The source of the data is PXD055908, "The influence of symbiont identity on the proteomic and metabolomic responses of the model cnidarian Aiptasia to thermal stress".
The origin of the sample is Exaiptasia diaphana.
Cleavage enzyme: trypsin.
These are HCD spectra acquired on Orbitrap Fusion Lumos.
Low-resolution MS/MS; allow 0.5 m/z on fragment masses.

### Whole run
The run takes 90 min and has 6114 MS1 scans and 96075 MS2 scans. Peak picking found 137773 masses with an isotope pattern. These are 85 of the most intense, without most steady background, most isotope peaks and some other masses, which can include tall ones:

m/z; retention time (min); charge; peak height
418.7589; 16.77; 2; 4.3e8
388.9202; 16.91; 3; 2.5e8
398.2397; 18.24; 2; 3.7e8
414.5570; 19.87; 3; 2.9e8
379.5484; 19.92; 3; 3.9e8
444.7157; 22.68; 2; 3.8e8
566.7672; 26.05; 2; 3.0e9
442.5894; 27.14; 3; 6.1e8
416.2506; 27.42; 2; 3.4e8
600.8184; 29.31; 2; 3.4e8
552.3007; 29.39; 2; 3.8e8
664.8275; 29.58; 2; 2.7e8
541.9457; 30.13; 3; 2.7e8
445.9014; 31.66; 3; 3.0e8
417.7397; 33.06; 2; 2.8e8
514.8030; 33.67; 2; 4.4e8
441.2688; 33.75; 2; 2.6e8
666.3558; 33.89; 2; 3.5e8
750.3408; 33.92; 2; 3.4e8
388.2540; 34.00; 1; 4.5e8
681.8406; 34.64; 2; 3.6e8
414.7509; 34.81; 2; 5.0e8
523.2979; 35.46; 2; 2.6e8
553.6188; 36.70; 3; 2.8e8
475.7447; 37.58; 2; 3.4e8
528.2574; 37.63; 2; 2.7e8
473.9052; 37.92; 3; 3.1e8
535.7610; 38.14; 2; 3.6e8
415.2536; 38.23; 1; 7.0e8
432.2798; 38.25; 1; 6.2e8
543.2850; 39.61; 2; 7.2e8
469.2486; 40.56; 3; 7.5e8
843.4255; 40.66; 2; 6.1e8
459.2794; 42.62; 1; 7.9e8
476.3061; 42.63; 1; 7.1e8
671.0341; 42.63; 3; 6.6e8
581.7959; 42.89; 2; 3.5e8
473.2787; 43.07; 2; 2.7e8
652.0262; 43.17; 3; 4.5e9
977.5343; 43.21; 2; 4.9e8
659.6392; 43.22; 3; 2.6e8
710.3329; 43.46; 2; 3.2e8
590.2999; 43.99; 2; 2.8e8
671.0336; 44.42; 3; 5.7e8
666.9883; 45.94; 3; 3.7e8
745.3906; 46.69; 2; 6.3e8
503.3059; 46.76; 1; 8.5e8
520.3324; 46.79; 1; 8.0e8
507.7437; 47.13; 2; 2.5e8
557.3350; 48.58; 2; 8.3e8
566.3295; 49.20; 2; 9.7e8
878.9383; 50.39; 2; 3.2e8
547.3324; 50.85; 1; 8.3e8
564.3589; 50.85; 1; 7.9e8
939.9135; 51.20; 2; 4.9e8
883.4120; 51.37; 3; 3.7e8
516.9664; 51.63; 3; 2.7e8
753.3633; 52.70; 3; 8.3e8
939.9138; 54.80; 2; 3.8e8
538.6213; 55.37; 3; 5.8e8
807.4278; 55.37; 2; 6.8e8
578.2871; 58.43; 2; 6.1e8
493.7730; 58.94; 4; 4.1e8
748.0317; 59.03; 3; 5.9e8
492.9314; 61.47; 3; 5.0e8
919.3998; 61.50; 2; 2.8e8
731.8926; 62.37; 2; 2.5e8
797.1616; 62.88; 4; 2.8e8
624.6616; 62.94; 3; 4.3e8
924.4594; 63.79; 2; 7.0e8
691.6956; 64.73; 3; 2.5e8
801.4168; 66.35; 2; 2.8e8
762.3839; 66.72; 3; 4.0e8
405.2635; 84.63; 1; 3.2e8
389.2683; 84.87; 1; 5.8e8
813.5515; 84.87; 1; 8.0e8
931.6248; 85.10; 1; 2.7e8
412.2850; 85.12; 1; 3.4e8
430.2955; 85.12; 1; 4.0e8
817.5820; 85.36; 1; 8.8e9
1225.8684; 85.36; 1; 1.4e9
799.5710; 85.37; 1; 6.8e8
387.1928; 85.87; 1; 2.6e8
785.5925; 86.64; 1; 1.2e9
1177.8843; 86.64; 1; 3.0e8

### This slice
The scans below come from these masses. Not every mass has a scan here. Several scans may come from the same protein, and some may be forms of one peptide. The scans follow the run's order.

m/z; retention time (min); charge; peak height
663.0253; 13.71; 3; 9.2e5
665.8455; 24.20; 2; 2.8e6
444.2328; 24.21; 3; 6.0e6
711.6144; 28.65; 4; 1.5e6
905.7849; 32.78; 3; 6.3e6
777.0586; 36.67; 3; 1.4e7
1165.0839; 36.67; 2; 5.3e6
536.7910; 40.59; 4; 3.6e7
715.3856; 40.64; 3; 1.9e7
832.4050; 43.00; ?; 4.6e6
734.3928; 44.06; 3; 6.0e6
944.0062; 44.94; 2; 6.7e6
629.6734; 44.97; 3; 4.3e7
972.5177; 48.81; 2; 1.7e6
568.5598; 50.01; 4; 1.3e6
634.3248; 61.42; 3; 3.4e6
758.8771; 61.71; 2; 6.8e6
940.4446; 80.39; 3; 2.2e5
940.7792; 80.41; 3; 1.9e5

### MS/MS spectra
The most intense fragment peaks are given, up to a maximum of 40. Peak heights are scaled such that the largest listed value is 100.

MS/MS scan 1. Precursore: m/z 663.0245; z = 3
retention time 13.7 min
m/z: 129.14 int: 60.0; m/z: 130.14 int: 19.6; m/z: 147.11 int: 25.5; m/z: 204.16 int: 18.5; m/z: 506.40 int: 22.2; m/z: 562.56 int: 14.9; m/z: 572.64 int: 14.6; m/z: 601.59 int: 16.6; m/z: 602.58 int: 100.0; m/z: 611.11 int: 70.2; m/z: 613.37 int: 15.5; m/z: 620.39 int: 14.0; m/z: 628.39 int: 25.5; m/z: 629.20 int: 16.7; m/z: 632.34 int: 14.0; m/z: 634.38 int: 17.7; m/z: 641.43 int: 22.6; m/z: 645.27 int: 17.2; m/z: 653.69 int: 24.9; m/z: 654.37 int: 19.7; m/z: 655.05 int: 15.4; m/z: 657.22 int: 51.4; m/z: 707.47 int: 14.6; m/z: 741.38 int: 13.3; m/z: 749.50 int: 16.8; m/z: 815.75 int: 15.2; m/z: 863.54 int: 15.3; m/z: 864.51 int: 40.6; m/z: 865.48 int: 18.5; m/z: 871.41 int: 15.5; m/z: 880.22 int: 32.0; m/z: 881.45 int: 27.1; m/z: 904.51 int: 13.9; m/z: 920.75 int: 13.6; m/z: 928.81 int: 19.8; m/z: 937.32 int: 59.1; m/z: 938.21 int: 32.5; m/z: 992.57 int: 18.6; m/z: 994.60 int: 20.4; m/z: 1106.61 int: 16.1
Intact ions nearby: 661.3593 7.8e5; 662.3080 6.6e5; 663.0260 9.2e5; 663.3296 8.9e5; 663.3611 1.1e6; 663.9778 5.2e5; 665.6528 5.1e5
Ion assignments: 147.11: y1, 506.40: y5, 634.38: y6, 749.50: y7, 864.51: y8, 992.57: y9, 815.75: y15(2+), 880.22: y16(2+), 937.32: y17(2+), 994.60: b9, 741.38: b13(2+), 920.75: b17(2+), 129.14: y1-H2O, 863.54: b8-H2O, 865.48: y8+i
Ranking:
* INEGRPITIKDDKGNTSK as its M+1 isotope (confidence 0.99)

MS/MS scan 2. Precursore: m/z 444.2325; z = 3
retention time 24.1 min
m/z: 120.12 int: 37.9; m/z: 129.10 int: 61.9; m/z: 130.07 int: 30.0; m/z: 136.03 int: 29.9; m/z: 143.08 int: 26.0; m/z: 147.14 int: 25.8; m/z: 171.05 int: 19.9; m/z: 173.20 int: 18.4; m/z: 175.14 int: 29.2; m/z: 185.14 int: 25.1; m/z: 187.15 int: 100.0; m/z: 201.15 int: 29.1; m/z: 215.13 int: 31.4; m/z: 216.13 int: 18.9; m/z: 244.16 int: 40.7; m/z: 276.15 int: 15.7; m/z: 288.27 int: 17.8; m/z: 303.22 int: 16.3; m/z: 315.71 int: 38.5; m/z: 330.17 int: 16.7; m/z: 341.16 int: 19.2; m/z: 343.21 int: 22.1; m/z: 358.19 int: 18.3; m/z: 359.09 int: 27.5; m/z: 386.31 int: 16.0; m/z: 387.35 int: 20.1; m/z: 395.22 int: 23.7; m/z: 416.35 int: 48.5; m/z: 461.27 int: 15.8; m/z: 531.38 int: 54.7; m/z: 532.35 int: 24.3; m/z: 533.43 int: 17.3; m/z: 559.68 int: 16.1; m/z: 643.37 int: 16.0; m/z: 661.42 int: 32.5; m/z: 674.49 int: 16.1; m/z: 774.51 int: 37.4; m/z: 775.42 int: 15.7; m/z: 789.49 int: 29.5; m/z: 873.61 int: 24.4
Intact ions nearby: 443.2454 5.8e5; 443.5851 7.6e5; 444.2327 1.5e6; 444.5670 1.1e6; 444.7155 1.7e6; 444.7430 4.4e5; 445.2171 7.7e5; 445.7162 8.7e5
Ion assignments: 147.14: y1, 276.15: y2, 461.27: y4, 532.35: y5, 661.42: y6, 774.51: y7, 873.61: y8, 215.13: b2, 129.10: y1-H2O, 386.31: y3-H2O, 643.37: y6-H2O, 187.15: a2, 775.42: y7+i
Ranking:
* DVNEVIEAGKEK (confidence 0.99)

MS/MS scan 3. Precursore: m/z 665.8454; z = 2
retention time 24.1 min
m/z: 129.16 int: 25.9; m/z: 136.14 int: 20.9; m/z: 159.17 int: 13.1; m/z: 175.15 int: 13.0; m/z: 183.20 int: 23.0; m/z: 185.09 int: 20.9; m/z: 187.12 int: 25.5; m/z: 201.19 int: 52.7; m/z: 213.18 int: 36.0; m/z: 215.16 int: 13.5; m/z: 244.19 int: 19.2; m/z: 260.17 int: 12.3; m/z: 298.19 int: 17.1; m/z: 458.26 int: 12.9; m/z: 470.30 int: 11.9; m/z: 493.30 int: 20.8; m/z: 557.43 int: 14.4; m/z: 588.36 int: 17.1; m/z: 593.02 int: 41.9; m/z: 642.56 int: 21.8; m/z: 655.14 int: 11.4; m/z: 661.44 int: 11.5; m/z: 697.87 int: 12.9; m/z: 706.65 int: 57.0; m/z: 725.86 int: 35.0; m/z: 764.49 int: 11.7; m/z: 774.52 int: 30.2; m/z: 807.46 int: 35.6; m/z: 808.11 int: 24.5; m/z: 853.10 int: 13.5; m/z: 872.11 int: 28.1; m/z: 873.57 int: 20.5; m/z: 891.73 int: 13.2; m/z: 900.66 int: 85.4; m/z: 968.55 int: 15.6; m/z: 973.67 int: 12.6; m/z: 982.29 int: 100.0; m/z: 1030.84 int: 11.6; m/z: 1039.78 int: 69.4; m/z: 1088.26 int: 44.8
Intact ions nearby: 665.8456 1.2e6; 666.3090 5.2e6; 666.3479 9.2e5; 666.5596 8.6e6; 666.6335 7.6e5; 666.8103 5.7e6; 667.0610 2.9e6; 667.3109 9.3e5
Same neutral mass as scan 2, at another charge and at about the same time. The peaks in common include that scan's b2, y6, y7 and y8.
Ion assignments: 661.44: y6, 774.52: y7, 873.57: y8, 215.16: b2, 458.26: b4, 557.43: b5, 593.02: b11(2+), 129.16: y1-H2O, 187.12: a2
Ranking:
* DVNEVIEAGKEK (confidence 0.90)

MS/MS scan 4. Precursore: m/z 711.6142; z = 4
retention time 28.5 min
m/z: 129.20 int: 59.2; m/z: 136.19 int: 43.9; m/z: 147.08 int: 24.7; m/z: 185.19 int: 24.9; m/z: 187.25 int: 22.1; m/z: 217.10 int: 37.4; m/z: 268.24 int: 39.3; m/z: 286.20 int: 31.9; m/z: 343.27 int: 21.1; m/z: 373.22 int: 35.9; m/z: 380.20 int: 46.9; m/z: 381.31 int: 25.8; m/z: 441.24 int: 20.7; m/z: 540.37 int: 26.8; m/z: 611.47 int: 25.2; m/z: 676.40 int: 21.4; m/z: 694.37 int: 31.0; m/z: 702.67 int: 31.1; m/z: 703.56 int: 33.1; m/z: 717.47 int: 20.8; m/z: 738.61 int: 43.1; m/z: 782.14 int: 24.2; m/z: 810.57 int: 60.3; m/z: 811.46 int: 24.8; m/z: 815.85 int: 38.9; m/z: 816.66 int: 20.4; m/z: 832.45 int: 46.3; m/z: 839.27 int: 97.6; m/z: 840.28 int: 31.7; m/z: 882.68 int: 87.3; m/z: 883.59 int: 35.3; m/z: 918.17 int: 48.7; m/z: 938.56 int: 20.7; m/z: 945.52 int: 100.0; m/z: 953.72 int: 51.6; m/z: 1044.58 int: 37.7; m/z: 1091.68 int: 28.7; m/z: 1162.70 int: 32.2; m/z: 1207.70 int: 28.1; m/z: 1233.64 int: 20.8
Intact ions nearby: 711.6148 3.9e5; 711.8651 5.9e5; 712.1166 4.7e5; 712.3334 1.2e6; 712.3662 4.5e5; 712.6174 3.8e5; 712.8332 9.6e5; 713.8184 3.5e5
Ion assignments: 147.08: y1, 1091.68: y9, 1162.70: y10, 1233.64: y11, 738.61: y15(2+), 782.14: y16(2+), 810.57: y17(2+), 839.27: y18(2+), 882.68: y19(2+), 918.17: y20(2+), 953.72: y21(2+), 815.85: y28(3+), 185.19: b2, 286.20: b3, 938.56: b11, 129.20: y1-H2O, 268.24: b3-H2O, 1207.70: b15-NH3, 832.45: b22-H2O(2+)
Ranking:
* LATIPTGGGAVAASGGSGGGAAAAEETKEEKK (confidence 0.90)

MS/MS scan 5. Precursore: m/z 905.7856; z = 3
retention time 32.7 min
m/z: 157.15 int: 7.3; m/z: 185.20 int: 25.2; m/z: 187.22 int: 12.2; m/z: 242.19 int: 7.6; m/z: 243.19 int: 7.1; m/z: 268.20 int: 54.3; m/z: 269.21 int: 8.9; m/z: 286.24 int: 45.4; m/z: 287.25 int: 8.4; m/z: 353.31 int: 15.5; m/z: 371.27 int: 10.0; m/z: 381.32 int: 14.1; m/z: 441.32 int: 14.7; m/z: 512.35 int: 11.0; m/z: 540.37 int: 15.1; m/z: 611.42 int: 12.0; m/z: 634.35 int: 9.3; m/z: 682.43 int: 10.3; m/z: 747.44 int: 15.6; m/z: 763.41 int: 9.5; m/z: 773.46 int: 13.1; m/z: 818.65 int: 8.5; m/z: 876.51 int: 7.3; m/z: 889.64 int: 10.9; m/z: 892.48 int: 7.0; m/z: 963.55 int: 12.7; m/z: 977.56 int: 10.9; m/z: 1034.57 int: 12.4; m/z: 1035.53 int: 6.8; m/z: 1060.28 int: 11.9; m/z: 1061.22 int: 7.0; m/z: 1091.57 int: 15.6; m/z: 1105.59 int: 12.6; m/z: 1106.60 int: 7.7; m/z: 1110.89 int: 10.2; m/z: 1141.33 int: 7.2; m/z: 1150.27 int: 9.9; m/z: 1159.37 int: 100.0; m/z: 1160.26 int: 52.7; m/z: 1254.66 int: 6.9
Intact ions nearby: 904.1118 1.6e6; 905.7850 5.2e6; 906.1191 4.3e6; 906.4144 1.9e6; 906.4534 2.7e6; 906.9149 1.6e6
Against scan 4, this peptide measures about 128.09 Da lighter. Shared peaks include that scan's b2 and b3. Moved by the same mass, divided by the ion's charge: that scan's y9 to 963.55 (y8 here), y10 to 1034.57 (y9 here), y11 to 1105.59 (y10 here), y19(2+) to 818.65 (y18(2+) here), y21(2+) to 889.64 (y20(2+) here).
Ion assignments: 634.35: y5, 763.41: y6, 892.48: y7, 963.55: y8, 1034.57: y9, 1105.59: y10, 818.65: y18(2+), 889.64: y20(2+), 1060.28: y25(2+), 1110.89: y26(2+), 1159.37: y27(2+), 773.46: y27(3+), 185.20: b2, 286.24: b3, 1150.27: y27-H2O(2+), 268.20: b3-H2O, 381.32: b4-H2O, 157.15: a2, 371.27: a4, 1035.53: y9+i, 1106.60: y10+i
Ranking:
* LATIPTGGGAVAASGGSGGGAAAAEETKEEK (confidence 0.90)

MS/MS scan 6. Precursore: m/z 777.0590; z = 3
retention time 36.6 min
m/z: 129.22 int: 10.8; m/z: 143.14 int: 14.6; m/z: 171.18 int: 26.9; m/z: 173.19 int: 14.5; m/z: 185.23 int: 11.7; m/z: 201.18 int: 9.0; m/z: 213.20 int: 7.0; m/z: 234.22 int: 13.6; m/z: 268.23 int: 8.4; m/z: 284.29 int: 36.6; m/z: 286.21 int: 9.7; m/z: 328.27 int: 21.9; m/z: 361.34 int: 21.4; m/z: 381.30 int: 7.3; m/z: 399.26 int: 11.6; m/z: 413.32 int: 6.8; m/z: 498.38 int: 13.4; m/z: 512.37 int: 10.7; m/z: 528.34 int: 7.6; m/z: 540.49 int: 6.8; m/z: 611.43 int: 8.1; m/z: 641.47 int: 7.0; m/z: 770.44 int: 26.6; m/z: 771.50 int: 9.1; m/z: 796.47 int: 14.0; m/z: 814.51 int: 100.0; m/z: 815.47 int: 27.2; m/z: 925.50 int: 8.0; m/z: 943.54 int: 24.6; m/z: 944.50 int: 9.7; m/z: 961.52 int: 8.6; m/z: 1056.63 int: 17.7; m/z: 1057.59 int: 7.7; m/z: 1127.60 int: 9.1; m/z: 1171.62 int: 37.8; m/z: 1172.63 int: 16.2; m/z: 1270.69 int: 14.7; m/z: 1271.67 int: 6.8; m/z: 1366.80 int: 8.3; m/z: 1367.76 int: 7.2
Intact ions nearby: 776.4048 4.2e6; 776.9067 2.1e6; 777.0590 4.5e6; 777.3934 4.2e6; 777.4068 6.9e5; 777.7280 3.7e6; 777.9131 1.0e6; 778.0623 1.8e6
Ion assignments: 961.52: y11, 185.23: b2, 286.21: b3, 399.26: b4, 641.47: b16(2+), 770.44: b20(2+), 129.22: y1-H2O, 943.54: y11-H2O, 268.23: b3-H2O, 381.30: b4-H2O, 944.50: y11-H2O+i
Ranking:
* LATIPTGGGAVAASGGSGGGAAAAEETK (confidence 0.60)
* anything else (confidence 0.40)

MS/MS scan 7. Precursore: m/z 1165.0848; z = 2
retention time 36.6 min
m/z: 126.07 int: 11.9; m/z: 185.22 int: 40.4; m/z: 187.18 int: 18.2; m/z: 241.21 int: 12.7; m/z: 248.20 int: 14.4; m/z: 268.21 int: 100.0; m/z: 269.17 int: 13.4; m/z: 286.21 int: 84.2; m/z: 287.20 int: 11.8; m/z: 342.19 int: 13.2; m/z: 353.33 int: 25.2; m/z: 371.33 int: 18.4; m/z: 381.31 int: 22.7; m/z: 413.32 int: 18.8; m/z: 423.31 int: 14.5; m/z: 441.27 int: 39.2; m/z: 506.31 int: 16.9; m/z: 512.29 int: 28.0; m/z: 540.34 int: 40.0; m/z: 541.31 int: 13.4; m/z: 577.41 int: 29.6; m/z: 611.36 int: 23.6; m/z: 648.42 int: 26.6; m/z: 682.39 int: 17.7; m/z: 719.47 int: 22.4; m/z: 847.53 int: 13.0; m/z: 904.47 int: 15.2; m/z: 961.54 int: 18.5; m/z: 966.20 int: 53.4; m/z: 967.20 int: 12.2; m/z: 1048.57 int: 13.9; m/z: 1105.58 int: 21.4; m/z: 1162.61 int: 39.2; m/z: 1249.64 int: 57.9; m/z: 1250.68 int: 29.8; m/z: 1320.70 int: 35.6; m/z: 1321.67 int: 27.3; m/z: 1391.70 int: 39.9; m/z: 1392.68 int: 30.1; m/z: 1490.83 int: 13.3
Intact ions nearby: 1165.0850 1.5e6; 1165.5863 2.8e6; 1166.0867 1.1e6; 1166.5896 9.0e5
Relative to scan 5, this peptide measures about 386.18 Da lighter. Recurring here: scan 5's b2 and b3. Moved by the same mass: scan 5's y5 to 248.20 (y2 here), y7 to 506.31 (y4 here), y8 to 577.41 (y5 here), y9 to 648.42 (y6 here), y10 to 719.47 (y7 here).
Ion assignments: 248.20: y2, 506.31: y4, 577.41: y5, 648.42: y6, 719.47: y7, 847.53: y9, 904.47: y10, 961.54: y11, 1048.57: y12, 1105.58: y13, 1162.61: y14, 1249.64: y15, 1320.70: y16, 1391.70: y17, 1490.83: y18, 966.20: y24(2+), 185.22: b2, 286.21: b3, 268.21: b3-H2O, 381.31: b4-H2O, 371.33: a4, 1250.68: y15+i, 1321.67: y16+i, 1392.68: y17+i
Ranking:
* LATIPTGGGAVAASGGSGGGAAAAEETK (confidence 0.99)

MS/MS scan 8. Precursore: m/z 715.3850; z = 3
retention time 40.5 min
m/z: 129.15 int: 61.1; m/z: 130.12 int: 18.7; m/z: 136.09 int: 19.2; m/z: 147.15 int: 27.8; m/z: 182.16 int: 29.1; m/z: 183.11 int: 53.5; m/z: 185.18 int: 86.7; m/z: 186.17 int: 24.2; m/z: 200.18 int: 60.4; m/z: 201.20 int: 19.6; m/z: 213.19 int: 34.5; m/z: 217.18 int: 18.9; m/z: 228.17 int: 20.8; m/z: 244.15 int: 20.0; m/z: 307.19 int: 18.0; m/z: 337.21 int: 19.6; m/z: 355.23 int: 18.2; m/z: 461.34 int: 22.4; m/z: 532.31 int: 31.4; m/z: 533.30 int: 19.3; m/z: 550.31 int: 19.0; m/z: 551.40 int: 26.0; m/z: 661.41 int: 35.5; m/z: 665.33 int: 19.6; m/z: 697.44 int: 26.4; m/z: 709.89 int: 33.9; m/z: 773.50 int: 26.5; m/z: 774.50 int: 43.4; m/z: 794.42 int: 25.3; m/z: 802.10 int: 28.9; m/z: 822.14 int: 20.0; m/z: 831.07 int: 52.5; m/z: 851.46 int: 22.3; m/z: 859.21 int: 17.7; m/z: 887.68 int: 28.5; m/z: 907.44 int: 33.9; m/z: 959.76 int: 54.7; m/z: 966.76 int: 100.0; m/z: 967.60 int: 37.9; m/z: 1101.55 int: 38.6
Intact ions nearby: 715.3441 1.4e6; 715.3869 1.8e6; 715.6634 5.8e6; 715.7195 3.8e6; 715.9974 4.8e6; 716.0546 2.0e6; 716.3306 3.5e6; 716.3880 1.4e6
Relative to scan 2, the neutral mass is about 813.46 Da heavier. Recurring here: scan 2's y1, y4, y5, y6 and y7.
Ion assignments: 147.15: y1, 461.34: y4, 532.31: y5, 661.41: y6, 774.50: y7, 802.10: y15(2+), 966.76: y18(2+), 213.19: b2, 129.15: y1-H2O, 185.18: a2
Ranking:
* VISELSGKDVNEVIEAGKEK (confidence 0.90)

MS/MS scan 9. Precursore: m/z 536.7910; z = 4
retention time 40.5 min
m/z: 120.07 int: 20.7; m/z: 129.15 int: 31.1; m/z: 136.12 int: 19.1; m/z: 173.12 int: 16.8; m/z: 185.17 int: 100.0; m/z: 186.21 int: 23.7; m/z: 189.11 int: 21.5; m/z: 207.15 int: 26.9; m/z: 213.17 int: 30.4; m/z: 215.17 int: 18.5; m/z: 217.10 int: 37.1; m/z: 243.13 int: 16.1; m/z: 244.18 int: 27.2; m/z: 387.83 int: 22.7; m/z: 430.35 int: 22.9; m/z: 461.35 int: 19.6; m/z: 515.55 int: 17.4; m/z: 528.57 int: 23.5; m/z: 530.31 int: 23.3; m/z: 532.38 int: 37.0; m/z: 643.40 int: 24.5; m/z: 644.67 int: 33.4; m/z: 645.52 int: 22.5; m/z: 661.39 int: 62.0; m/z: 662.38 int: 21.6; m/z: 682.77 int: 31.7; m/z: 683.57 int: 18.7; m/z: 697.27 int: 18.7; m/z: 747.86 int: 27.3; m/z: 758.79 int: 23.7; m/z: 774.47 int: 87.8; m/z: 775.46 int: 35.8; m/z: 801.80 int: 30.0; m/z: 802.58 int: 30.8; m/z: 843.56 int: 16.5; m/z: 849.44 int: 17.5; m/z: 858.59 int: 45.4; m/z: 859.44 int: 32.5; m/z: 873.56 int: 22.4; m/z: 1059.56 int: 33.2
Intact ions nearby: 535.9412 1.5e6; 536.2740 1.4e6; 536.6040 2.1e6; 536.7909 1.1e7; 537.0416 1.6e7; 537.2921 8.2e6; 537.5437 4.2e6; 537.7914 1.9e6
The same neutral mass as scan 8, in a different charge state and at about the same time. Shared peaks include that scan's b2, y4, y5, y6, y7 and y15(2+).
Ion assignments: 461.35: y4, 532.38: y5, 661.39: y6, 774.47: y7, 387.83: y7(2+), 873.56: y8, 758.79: y14(2+), 801.80: y15(2+), 858.59: y16(2+), 644.67: y18(3+), 682.77: y19(3+), 213.17: b2, 215.17: b4(2+), 129.15: y1-H2O, 643.40: y6-H2O, 849.44: y16-H2O(2+), 185.17: a2, 662.38: y6+i, 775.46: y7+i
Ranking:
* VISELSGKDVNEVIEAGKEK (confidence 0.99)

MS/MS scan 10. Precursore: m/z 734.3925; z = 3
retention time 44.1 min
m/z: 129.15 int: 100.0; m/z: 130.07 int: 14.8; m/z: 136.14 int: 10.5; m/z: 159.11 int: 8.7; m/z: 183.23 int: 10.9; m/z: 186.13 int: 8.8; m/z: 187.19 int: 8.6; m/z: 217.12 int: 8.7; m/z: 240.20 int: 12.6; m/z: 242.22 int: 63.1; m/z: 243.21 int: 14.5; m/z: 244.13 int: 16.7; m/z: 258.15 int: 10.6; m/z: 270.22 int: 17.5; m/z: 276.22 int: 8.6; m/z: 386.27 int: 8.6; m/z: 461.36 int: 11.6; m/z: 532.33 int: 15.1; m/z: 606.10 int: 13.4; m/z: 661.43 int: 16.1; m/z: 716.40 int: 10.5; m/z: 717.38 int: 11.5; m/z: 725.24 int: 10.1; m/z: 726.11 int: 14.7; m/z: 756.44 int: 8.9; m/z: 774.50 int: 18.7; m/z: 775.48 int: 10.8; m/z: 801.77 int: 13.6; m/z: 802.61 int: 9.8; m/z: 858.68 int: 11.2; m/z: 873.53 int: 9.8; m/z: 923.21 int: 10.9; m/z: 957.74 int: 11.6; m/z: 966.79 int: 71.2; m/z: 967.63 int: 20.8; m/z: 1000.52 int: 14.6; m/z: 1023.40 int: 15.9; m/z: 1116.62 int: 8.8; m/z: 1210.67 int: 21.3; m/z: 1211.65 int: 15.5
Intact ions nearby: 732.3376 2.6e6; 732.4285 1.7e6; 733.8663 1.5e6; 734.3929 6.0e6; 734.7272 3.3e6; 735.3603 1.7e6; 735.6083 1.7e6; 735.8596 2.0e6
Against scan 9, this peptide measures about 57.02 Da heavier. Shared peaks include scan 9's y4, y5, y6, y7, y8 and y16(2+). Shifted by that mass: that scan's b2 to 270.22.
Ion assignments: 276.22: y2, 461.36: y4, 532.33: y5, 661.43: y6, 774.50: y7, 873.53: y8, 1116.62: y10, 858.68: y16(2+), 923.21: y17(2+), 966.79: y18(2+), 1023.40: y19(2+), 270.22: b2, 258.15: y2-H2O, 386.27: y3-H2O, 756.44: y7-H2O, 957.74: y18-H2O(2+), 242.22: a2, 129.15: a1 or y1-H2O, 775.48: y7+i
Ranking:
* (+57.02)-VISELSGKDVNEVIEAGKEK (confidence 0.80)
* anything else (confidence 0.20)

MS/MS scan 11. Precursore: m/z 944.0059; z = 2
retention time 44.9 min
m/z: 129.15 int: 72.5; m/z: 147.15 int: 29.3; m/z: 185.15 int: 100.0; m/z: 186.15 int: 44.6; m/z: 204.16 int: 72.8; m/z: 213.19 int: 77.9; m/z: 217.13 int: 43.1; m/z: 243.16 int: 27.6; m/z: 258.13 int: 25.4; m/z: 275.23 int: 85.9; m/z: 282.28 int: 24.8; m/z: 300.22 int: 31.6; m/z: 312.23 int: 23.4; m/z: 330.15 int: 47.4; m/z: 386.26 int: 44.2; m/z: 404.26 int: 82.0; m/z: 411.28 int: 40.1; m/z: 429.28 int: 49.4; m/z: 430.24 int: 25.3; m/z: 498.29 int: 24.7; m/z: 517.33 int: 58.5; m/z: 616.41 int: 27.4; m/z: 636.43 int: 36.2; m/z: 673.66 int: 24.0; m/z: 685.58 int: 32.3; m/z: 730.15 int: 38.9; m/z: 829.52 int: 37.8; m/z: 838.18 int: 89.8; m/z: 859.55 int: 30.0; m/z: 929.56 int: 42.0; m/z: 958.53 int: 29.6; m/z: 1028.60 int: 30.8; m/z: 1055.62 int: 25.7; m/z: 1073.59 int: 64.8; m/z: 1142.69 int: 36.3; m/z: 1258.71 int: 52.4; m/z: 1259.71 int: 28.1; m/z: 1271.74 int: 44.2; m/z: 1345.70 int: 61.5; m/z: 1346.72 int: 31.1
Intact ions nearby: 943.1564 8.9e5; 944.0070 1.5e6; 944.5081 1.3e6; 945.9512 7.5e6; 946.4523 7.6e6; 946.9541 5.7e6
Against scan 8, this peptide measures about 257.14 Da lighter. Recurring here: that scan's b2 and y1. Shifted by that mass, divided by the ion's charge: scan 8's y4 to 204.16 (y2 here), y5 to 275.23 (y3 here), y6 to 404.26 (y4 here), y7 to 517.33 (y5 here), y15(2+) to 673.66 (y13(2+) here).
Ion assignments: 147.15: y1, 204.16: y2, 275.23: y3, 404.26: y4, 517.33: y5, 616.41: y6, 859.55: y8, 958.53: y9, 1073.59: y10, 1258.71: y12, 1345.70: y13, 673.66: y13(2+), 730.15: y14(2+), 838.18: y16(2+), 213.19: b2, 300.22: b3, 429.28: b4, 929.56: b9, 1028.60: b10, 1142.69: b11, 1271.74: b12, 636.43: b12(2+), 129.15: y1-H2O, 258.13: y3-NH3, 386.26: y4-H2O, 1055.62: y10-H2O, 282.28: b3-H2O, 411.28: b4-H2O, 185.15: a2, 1259.71: y12+i, 1346.72: y13+i
Ranking:
* VISELSGKDVNEVIEAGK (confidence 0.99)

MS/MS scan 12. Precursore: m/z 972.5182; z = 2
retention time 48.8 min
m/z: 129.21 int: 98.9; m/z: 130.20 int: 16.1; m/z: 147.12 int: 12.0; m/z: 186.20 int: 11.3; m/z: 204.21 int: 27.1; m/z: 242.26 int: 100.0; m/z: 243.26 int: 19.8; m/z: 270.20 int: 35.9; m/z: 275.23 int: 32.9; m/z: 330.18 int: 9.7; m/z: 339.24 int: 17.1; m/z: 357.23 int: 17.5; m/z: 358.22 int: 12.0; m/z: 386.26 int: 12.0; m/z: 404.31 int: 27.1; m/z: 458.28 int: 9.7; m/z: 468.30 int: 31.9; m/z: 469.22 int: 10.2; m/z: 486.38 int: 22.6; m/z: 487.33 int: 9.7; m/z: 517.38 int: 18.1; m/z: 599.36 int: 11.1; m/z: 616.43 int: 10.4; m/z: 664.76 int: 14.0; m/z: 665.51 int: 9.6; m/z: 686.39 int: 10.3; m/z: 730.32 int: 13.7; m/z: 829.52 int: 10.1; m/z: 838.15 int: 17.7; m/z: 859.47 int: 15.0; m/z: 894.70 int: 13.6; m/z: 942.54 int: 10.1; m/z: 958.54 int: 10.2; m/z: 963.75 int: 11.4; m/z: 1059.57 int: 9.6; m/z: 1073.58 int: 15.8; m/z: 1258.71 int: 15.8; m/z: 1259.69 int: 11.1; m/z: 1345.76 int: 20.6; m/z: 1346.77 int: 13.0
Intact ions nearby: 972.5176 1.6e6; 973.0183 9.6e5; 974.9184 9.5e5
Against scan 11, the neutral mass is about 57.02 Da heavier. The peaks in common include that scan's y5, y6, y8, y9, y10, y12, y13 and y16(2+). Moved by the same mass: that scan's b2 to 270.20, b3 to 357.23, b4 to 486.38.
Ion assignments: 147.12: y1, 204.21: y2, 275.23: y3, 404.31: y4, 517.38: y5, 616.43: y6, 859.47: y8, 958.54: y9, 1073.58: y10, 1258.71: y12, 1345.76: y13, 838.15: y16(2+), 894.70: y17(2+), 270.20: b2, 357.23: b3, 486.38: b4, 599.36: b5, 686.39: b6, 186.20: y2-H2O, 386.26: y4-H2O, 339.24: b3-H2O, 468.30: b4-H2O, 129.21: a1, 242.26: a2, 458.28: a4, 963.75: prec-H2O(2+), 469.22: b4-H2O+i, 487.33: b4+i, 1259.69: y12+i, 1346.77: y13+i
Ranking:
* (+57.02)-VISELSGKDVNEVIEAGK (confidence 0.85)
* anything else (confidence 0.15)

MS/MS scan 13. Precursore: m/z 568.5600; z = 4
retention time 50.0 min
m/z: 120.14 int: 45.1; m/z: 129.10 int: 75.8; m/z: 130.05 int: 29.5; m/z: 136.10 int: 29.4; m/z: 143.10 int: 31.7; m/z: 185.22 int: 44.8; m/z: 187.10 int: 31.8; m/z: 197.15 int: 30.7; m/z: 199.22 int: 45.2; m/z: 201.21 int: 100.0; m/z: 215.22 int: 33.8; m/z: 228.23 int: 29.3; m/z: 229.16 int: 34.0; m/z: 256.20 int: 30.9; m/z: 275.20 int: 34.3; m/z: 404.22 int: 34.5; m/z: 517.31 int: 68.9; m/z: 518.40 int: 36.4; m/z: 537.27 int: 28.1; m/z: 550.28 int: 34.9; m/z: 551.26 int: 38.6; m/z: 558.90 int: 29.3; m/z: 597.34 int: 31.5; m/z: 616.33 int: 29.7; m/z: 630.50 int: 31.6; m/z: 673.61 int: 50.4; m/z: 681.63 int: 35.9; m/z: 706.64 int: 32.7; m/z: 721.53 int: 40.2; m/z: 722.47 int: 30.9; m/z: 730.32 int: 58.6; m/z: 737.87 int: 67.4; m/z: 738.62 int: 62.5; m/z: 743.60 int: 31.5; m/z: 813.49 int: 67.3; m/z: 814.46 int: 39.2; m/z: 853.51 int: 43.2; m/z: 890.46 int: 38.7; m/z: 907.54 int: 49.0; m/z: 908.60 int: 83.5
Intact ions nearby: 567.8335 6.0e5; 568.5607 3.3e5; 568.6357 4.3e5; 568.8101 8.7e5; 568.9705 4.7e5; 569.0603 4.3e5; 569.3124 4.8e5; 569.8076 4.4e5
Relative to scan 12, this peptide measures about 327.19 Da heavier. Recurring here: that scan's y3, y4, y5 and y6. Moved by the same mass: scan 12's b2 to 597.34 (b5 here), b4 to 813.49 (b7 here).
Ion assignments: 275.20: y3, 404.22: y4, 517.31: y5, 616.33: y6, 537.27: y10(2+), 673.61: y13(2+), 730.32: y14(2+), 558.90: y16(3+), 229.16: b2, 597.34: b5, 813.49: b7, 129.10: y1-H2O, 201.21: a2, 814.46: b7+i
Ranking:
* LDRVISELSGKDVNEVIEAGK (confidence 0.99)

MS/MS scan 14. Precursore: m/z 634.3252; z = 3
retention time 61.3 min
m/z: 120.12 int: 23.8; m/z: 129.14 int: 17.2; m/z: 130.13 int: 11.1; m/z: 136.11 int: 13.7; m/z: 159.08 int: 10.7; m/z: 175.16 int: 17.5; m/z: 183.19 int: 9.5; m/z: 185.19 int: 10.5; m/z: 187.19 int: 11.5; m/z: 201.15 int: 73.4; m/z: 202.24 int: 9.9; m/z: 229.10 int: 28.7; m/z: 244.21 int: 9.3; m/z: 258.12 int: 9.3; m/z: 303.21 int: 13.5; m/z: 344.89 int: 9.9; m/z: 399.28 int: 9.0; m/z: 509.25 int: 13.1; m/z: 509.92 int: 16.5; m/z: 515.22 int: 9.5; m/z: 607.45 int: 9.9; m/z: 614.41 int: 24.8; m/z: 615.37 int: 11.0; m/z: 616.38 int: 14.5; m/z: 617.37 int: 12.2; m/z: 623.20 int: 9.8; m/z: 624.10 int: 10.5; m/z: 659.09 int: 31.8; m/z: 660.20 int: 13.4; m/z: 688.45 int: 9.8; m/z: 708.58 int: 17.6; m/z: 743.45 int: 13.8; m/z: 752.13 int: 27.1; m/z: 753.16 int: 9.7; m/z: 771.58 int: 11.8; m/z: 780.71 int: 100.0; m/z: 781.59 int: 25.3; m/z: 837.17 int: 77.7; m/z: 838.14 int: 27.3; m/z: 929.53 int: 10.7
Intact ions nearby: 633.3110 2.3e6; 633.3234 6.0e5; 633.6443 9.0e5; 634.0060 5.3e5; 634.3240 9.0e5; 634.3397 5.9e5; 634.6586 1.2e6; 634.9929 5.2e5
Ion assignments: 175.16: y1, 688.45: y5, 344.89: y5(2+), 509.25: y8(2+), 623.20: y10(2+), 659.09: y11(2+), 708.58: y12(2+), 752.13: y13(2+), 780.71: y14(2+), 837.17: y15(2+), 229.10: b2, 399.28: b4, 607.45: b12(2+), 201.15: a2
Ranking:
* DILGSVAIDVDDERLDR (confidence 0.99)

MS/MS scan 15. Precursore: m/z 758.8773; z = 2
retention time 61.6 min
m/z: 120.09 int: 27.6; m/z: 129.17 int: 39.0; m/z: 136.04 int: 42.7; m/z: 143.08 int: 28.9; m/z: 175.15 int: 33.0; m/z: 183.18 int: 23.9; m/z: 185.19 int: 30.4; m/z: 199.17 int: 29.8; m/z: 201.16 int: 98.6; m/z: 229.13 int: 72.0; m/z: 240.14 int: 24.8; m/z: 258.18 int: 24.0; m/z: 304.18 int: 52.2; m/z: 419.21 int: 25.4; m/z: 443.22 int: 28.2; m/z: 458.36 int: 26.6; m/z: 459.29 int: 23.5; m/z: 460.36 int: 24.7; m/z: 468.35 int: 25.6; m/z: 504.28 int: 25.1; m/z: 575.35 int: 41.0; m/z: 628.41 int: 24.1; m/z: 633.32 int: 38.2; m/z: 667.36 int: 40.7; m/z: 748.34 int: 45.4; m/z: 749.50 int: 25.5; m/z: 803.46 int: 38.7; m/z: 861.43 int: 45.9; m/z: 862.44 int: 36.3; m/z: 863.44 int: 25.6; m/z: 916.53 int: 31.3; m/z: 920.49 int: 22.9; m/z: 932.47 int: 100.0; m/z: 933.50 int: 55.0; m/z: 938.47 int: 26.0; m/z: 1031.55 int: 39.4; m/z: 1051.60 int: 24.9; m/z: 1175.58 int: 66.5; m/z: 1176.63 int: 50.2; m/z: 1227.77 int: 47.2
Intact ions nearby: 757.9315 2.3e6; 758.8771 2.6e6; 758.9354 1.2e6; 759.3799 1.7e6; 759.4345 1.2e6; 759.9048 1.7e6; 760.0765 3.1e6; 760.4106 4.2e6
Relative to scan 14, the neutral mass is about 384.21 Da lighter. The peaks in common include scan 14's b2 and y1. Moved by the same mass: that scan's y5 to 304.18 (y2 here).
Ion assignments: 175.15: y1, 304.18: y2, 419.21: y3, 633.32: y5, 748.34: y6, 861.43: y7, 932.47: y8, 1031.55: y9, 1175.58: y11, 229.13: b2, 468.35: b5-H2O, 201.16: a2, 458.36: a5, 628.41: a7, 749.50: y6+i, 933.50: y8+i, 1176.63: y11+i
Ranking:
* DILGSVAIDVDDER (confidence 0.99)

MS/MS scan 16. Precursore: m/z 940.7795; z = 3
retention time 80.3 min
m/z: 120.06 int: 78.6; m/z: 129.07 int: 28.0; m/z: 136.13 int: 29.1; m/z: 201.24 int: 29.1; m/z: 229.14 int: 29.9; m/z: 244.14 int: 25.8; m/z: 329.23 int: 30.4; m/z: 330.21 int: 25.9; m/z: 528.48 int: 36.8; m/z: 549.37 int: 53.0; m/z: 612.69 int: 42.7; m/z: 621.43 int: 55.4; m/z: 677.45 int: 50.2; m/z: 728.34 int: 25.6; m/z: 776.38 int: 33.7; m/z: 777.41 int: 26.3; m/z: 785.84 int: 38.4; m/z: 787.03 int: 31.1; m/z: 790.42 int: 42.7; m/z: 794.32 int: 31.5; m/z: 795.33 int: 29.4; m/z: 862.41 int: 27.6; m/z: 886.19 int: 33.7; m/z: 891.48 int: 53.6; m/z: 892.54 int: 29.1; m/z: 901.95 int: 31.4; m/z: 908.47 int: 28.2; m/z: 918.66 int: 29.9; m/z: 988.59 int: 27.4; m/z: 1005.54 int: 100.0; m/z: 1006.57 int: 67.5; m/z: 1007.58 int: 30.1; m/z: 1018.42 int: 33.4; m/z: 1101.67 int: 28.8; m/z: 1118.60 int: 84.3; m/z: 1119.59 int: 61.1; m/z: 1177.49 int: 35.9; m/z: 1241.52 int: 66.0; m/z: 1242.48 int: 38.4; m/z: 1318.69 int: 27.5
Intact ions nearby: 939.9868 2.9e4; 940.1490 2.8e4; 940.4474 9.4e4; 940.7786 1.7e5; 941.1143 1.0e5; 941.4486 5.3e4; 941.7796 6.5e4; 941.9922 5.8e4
Ion assignments: 549.37: y4, 677.45: y5, 790.42: y6, 891.48: y7, 1005.54: y8, 1118.60: y9, 1318.69: y11, 794.32: b6, 528.48: b8(2+), 1241.52: b10, 621.43: b10(2+), 129.07: y1-H2O, 988.59: y8-NH3, 1101.67: y9-NH3, 776.38: b6-H2O, 785.84: b13-H2O(2+), 120.06: imm(F), 136.13: imm(Y), 892.54: y7+i, 1006.57: y8+i, 1119.59: y9+i, 1242.48: b10+i
Ranking:
* ERETYDNM(+15.99)ADLFSIINTLQC(+57.02)LEK as its M+1 isotope (confidence 0.99)

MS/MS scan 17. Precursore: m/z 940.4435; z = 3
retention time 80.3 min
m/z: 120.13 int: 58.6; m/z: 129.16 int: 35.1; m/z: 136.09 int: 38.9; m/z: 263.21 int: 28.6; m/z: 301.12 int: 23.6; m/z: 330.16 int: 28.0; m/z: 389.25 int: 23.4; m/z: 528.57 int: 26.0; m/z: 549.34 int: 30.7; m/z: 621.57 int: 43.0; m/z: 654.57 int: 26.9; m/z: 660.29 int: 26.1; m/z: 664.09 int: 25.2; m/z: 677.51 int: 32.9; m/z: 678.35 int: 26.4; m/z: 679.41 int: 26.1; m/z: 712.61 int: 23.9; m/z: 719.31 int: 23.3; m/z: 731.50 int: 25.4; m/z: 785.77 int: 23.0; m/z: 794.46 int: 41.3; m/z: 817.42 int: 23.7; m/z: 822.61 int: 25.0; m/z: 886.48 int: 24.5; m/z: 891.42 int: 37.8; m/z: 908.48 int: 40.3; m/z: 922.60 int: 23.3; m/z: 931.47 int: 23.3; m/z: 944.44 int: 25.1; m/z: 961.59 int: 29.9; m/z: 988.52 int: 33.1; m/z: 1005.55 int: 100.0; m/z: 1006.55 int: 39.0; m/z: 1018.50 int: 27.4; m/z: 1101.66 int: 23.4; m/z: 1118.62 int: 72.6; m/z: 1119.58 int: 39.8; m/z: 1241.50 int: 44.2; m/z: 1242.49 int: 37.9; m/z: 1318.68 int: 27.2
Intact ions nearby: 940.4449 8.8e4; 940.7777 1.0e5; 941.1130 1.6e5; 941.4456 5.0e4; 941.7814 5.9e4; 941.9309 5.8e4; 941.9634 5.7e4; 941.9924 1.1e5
Ion assignments: 389.25: y3, 549.34: y4, 677.51: y5, 891.42: y7, 1005.55: y8, 1118.62: y9, 1318.68: y11, 794.46: b6, 528.57: b8(2+), 1241.50: b10, 621.57: b10(2+), 129.16: y1-H2O, 1101.66: y9-NH3, 660.29: y11(2+) or y5-NH3, 120.13: imm(F), 136.09: imm(Y), 1006.55: y8+i, 1119.58: y9+i, 1242.49: b10+i
Ranking:
* ERETYDNM(+15.99)ADLFSIINTLQC(+57.02)LEK (confidence 0.99)

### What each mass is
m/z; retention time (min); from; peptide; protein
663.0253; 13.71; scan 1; INEGRPITIKDDKGNTSK as its M+1 isotope; Vacuolar protein sorting-associated protein 28 homolog (A0A913Y5I8)
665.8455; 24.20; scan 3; DVNEVIEAGKEK; Large ribosomal subunit protein P2 (A0A913Y944)
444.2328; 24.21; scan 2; DVNEVIEAGKEK; Large ribosomal subunit protein P2 (A0A913Y944)
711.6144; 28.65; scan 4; LATIPTGGGAVAASGGSGGGAAAAEETKEEKK; Large ribosomal subunit protein P2 (A0A913Y944)
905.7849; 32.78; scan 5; LATIPTGGGAVAASGGSGGGAAAAEETKEEK; Large ribosomal subunit protein P2 (A0A913Y944)
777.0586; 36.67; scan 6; LATIPTGGGAVAASGGSGGGAAAAEETK (uncertain); Large ribosomal subunit protein P2 (A0A913Y944), if the peptide is right
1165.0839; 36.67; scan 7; LATIPTGGGAVAASGGSGGGAAAAEETK; Large ribosomal subunit protein P2 (A0A913Y944)
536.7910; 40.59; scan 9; VISELSGKDVNEVIEAGKEK; Large ribosomal subunit protein P2 (A0A913Y944)
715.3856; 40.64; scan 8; VISELSGKDVNEVIEAGKEK; Large ribosomal subunit protein P2 (A0A913Y944)
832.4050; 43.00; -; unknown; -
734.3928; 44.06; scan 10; (+57.02)-VISELSGKDVNEVIEAGKEK (uncertain); Large ribosomal subunit protein P2 (A0A913Y944), if the peptide is right
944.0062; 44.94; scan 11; VISELSGKDVNEVIEAGK; Large ribosomal subunit protein P2 (A0A913Y944)
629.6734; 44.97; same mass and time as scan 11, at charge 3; VISELSGKDVNEVIEAGK; Large ribosomal subunit protein P2 (A0A913Y944)
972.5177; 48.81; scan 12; (+57.02)-VISELSGKDVNEVIEAGK; Large ribosomal subunit protein P2 (A0A913Y944)
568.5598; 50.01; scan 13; LDRVISELSGKDVNEVIEAGK; Large ribosomal subunit protein P2 (A0A913Y944)
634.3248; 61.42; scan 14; DILGSVAIDVDDERLDR; Large ribosomal subunit protein P2 (A0A913Y944)
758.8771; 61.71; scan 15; DILGSVAIDVDDER; Large ribosomal subunit protein P2 (A0A913Y944)
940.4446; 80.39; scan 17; ERETYDNM(+15.99)ADLFSIINTLQC(+57.02)LEK; Vacuolar protein sorting-associated protein 28 homolog (A0A913Y5I8)
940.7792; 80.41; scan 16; ERETYDNM(+15.99)ADLFSIINTLQC(+57.02)LEK as its M+1 isotope; Vacuolar protein sorting-associated protein 28 homolog (A0A913Y5I8)

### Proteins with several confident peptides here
- Scans 1, 16 and 17: 2 peptides of Vacuolar protein sorting-associated protein 28 homolog (A0A913Y5I8). These scans cover residues 31-53 and 109-126 of its 221 residues.
- Scans 2, 3, 4, 5, 7, 8, 9, 11, 12, 13, 14 and 15: 9 peptides of Large ribosomal subunit protein P2 (A0A913Y944). These scans cover residues 25-93 of its 113 residues. Scans 6 and 10 may belong here too.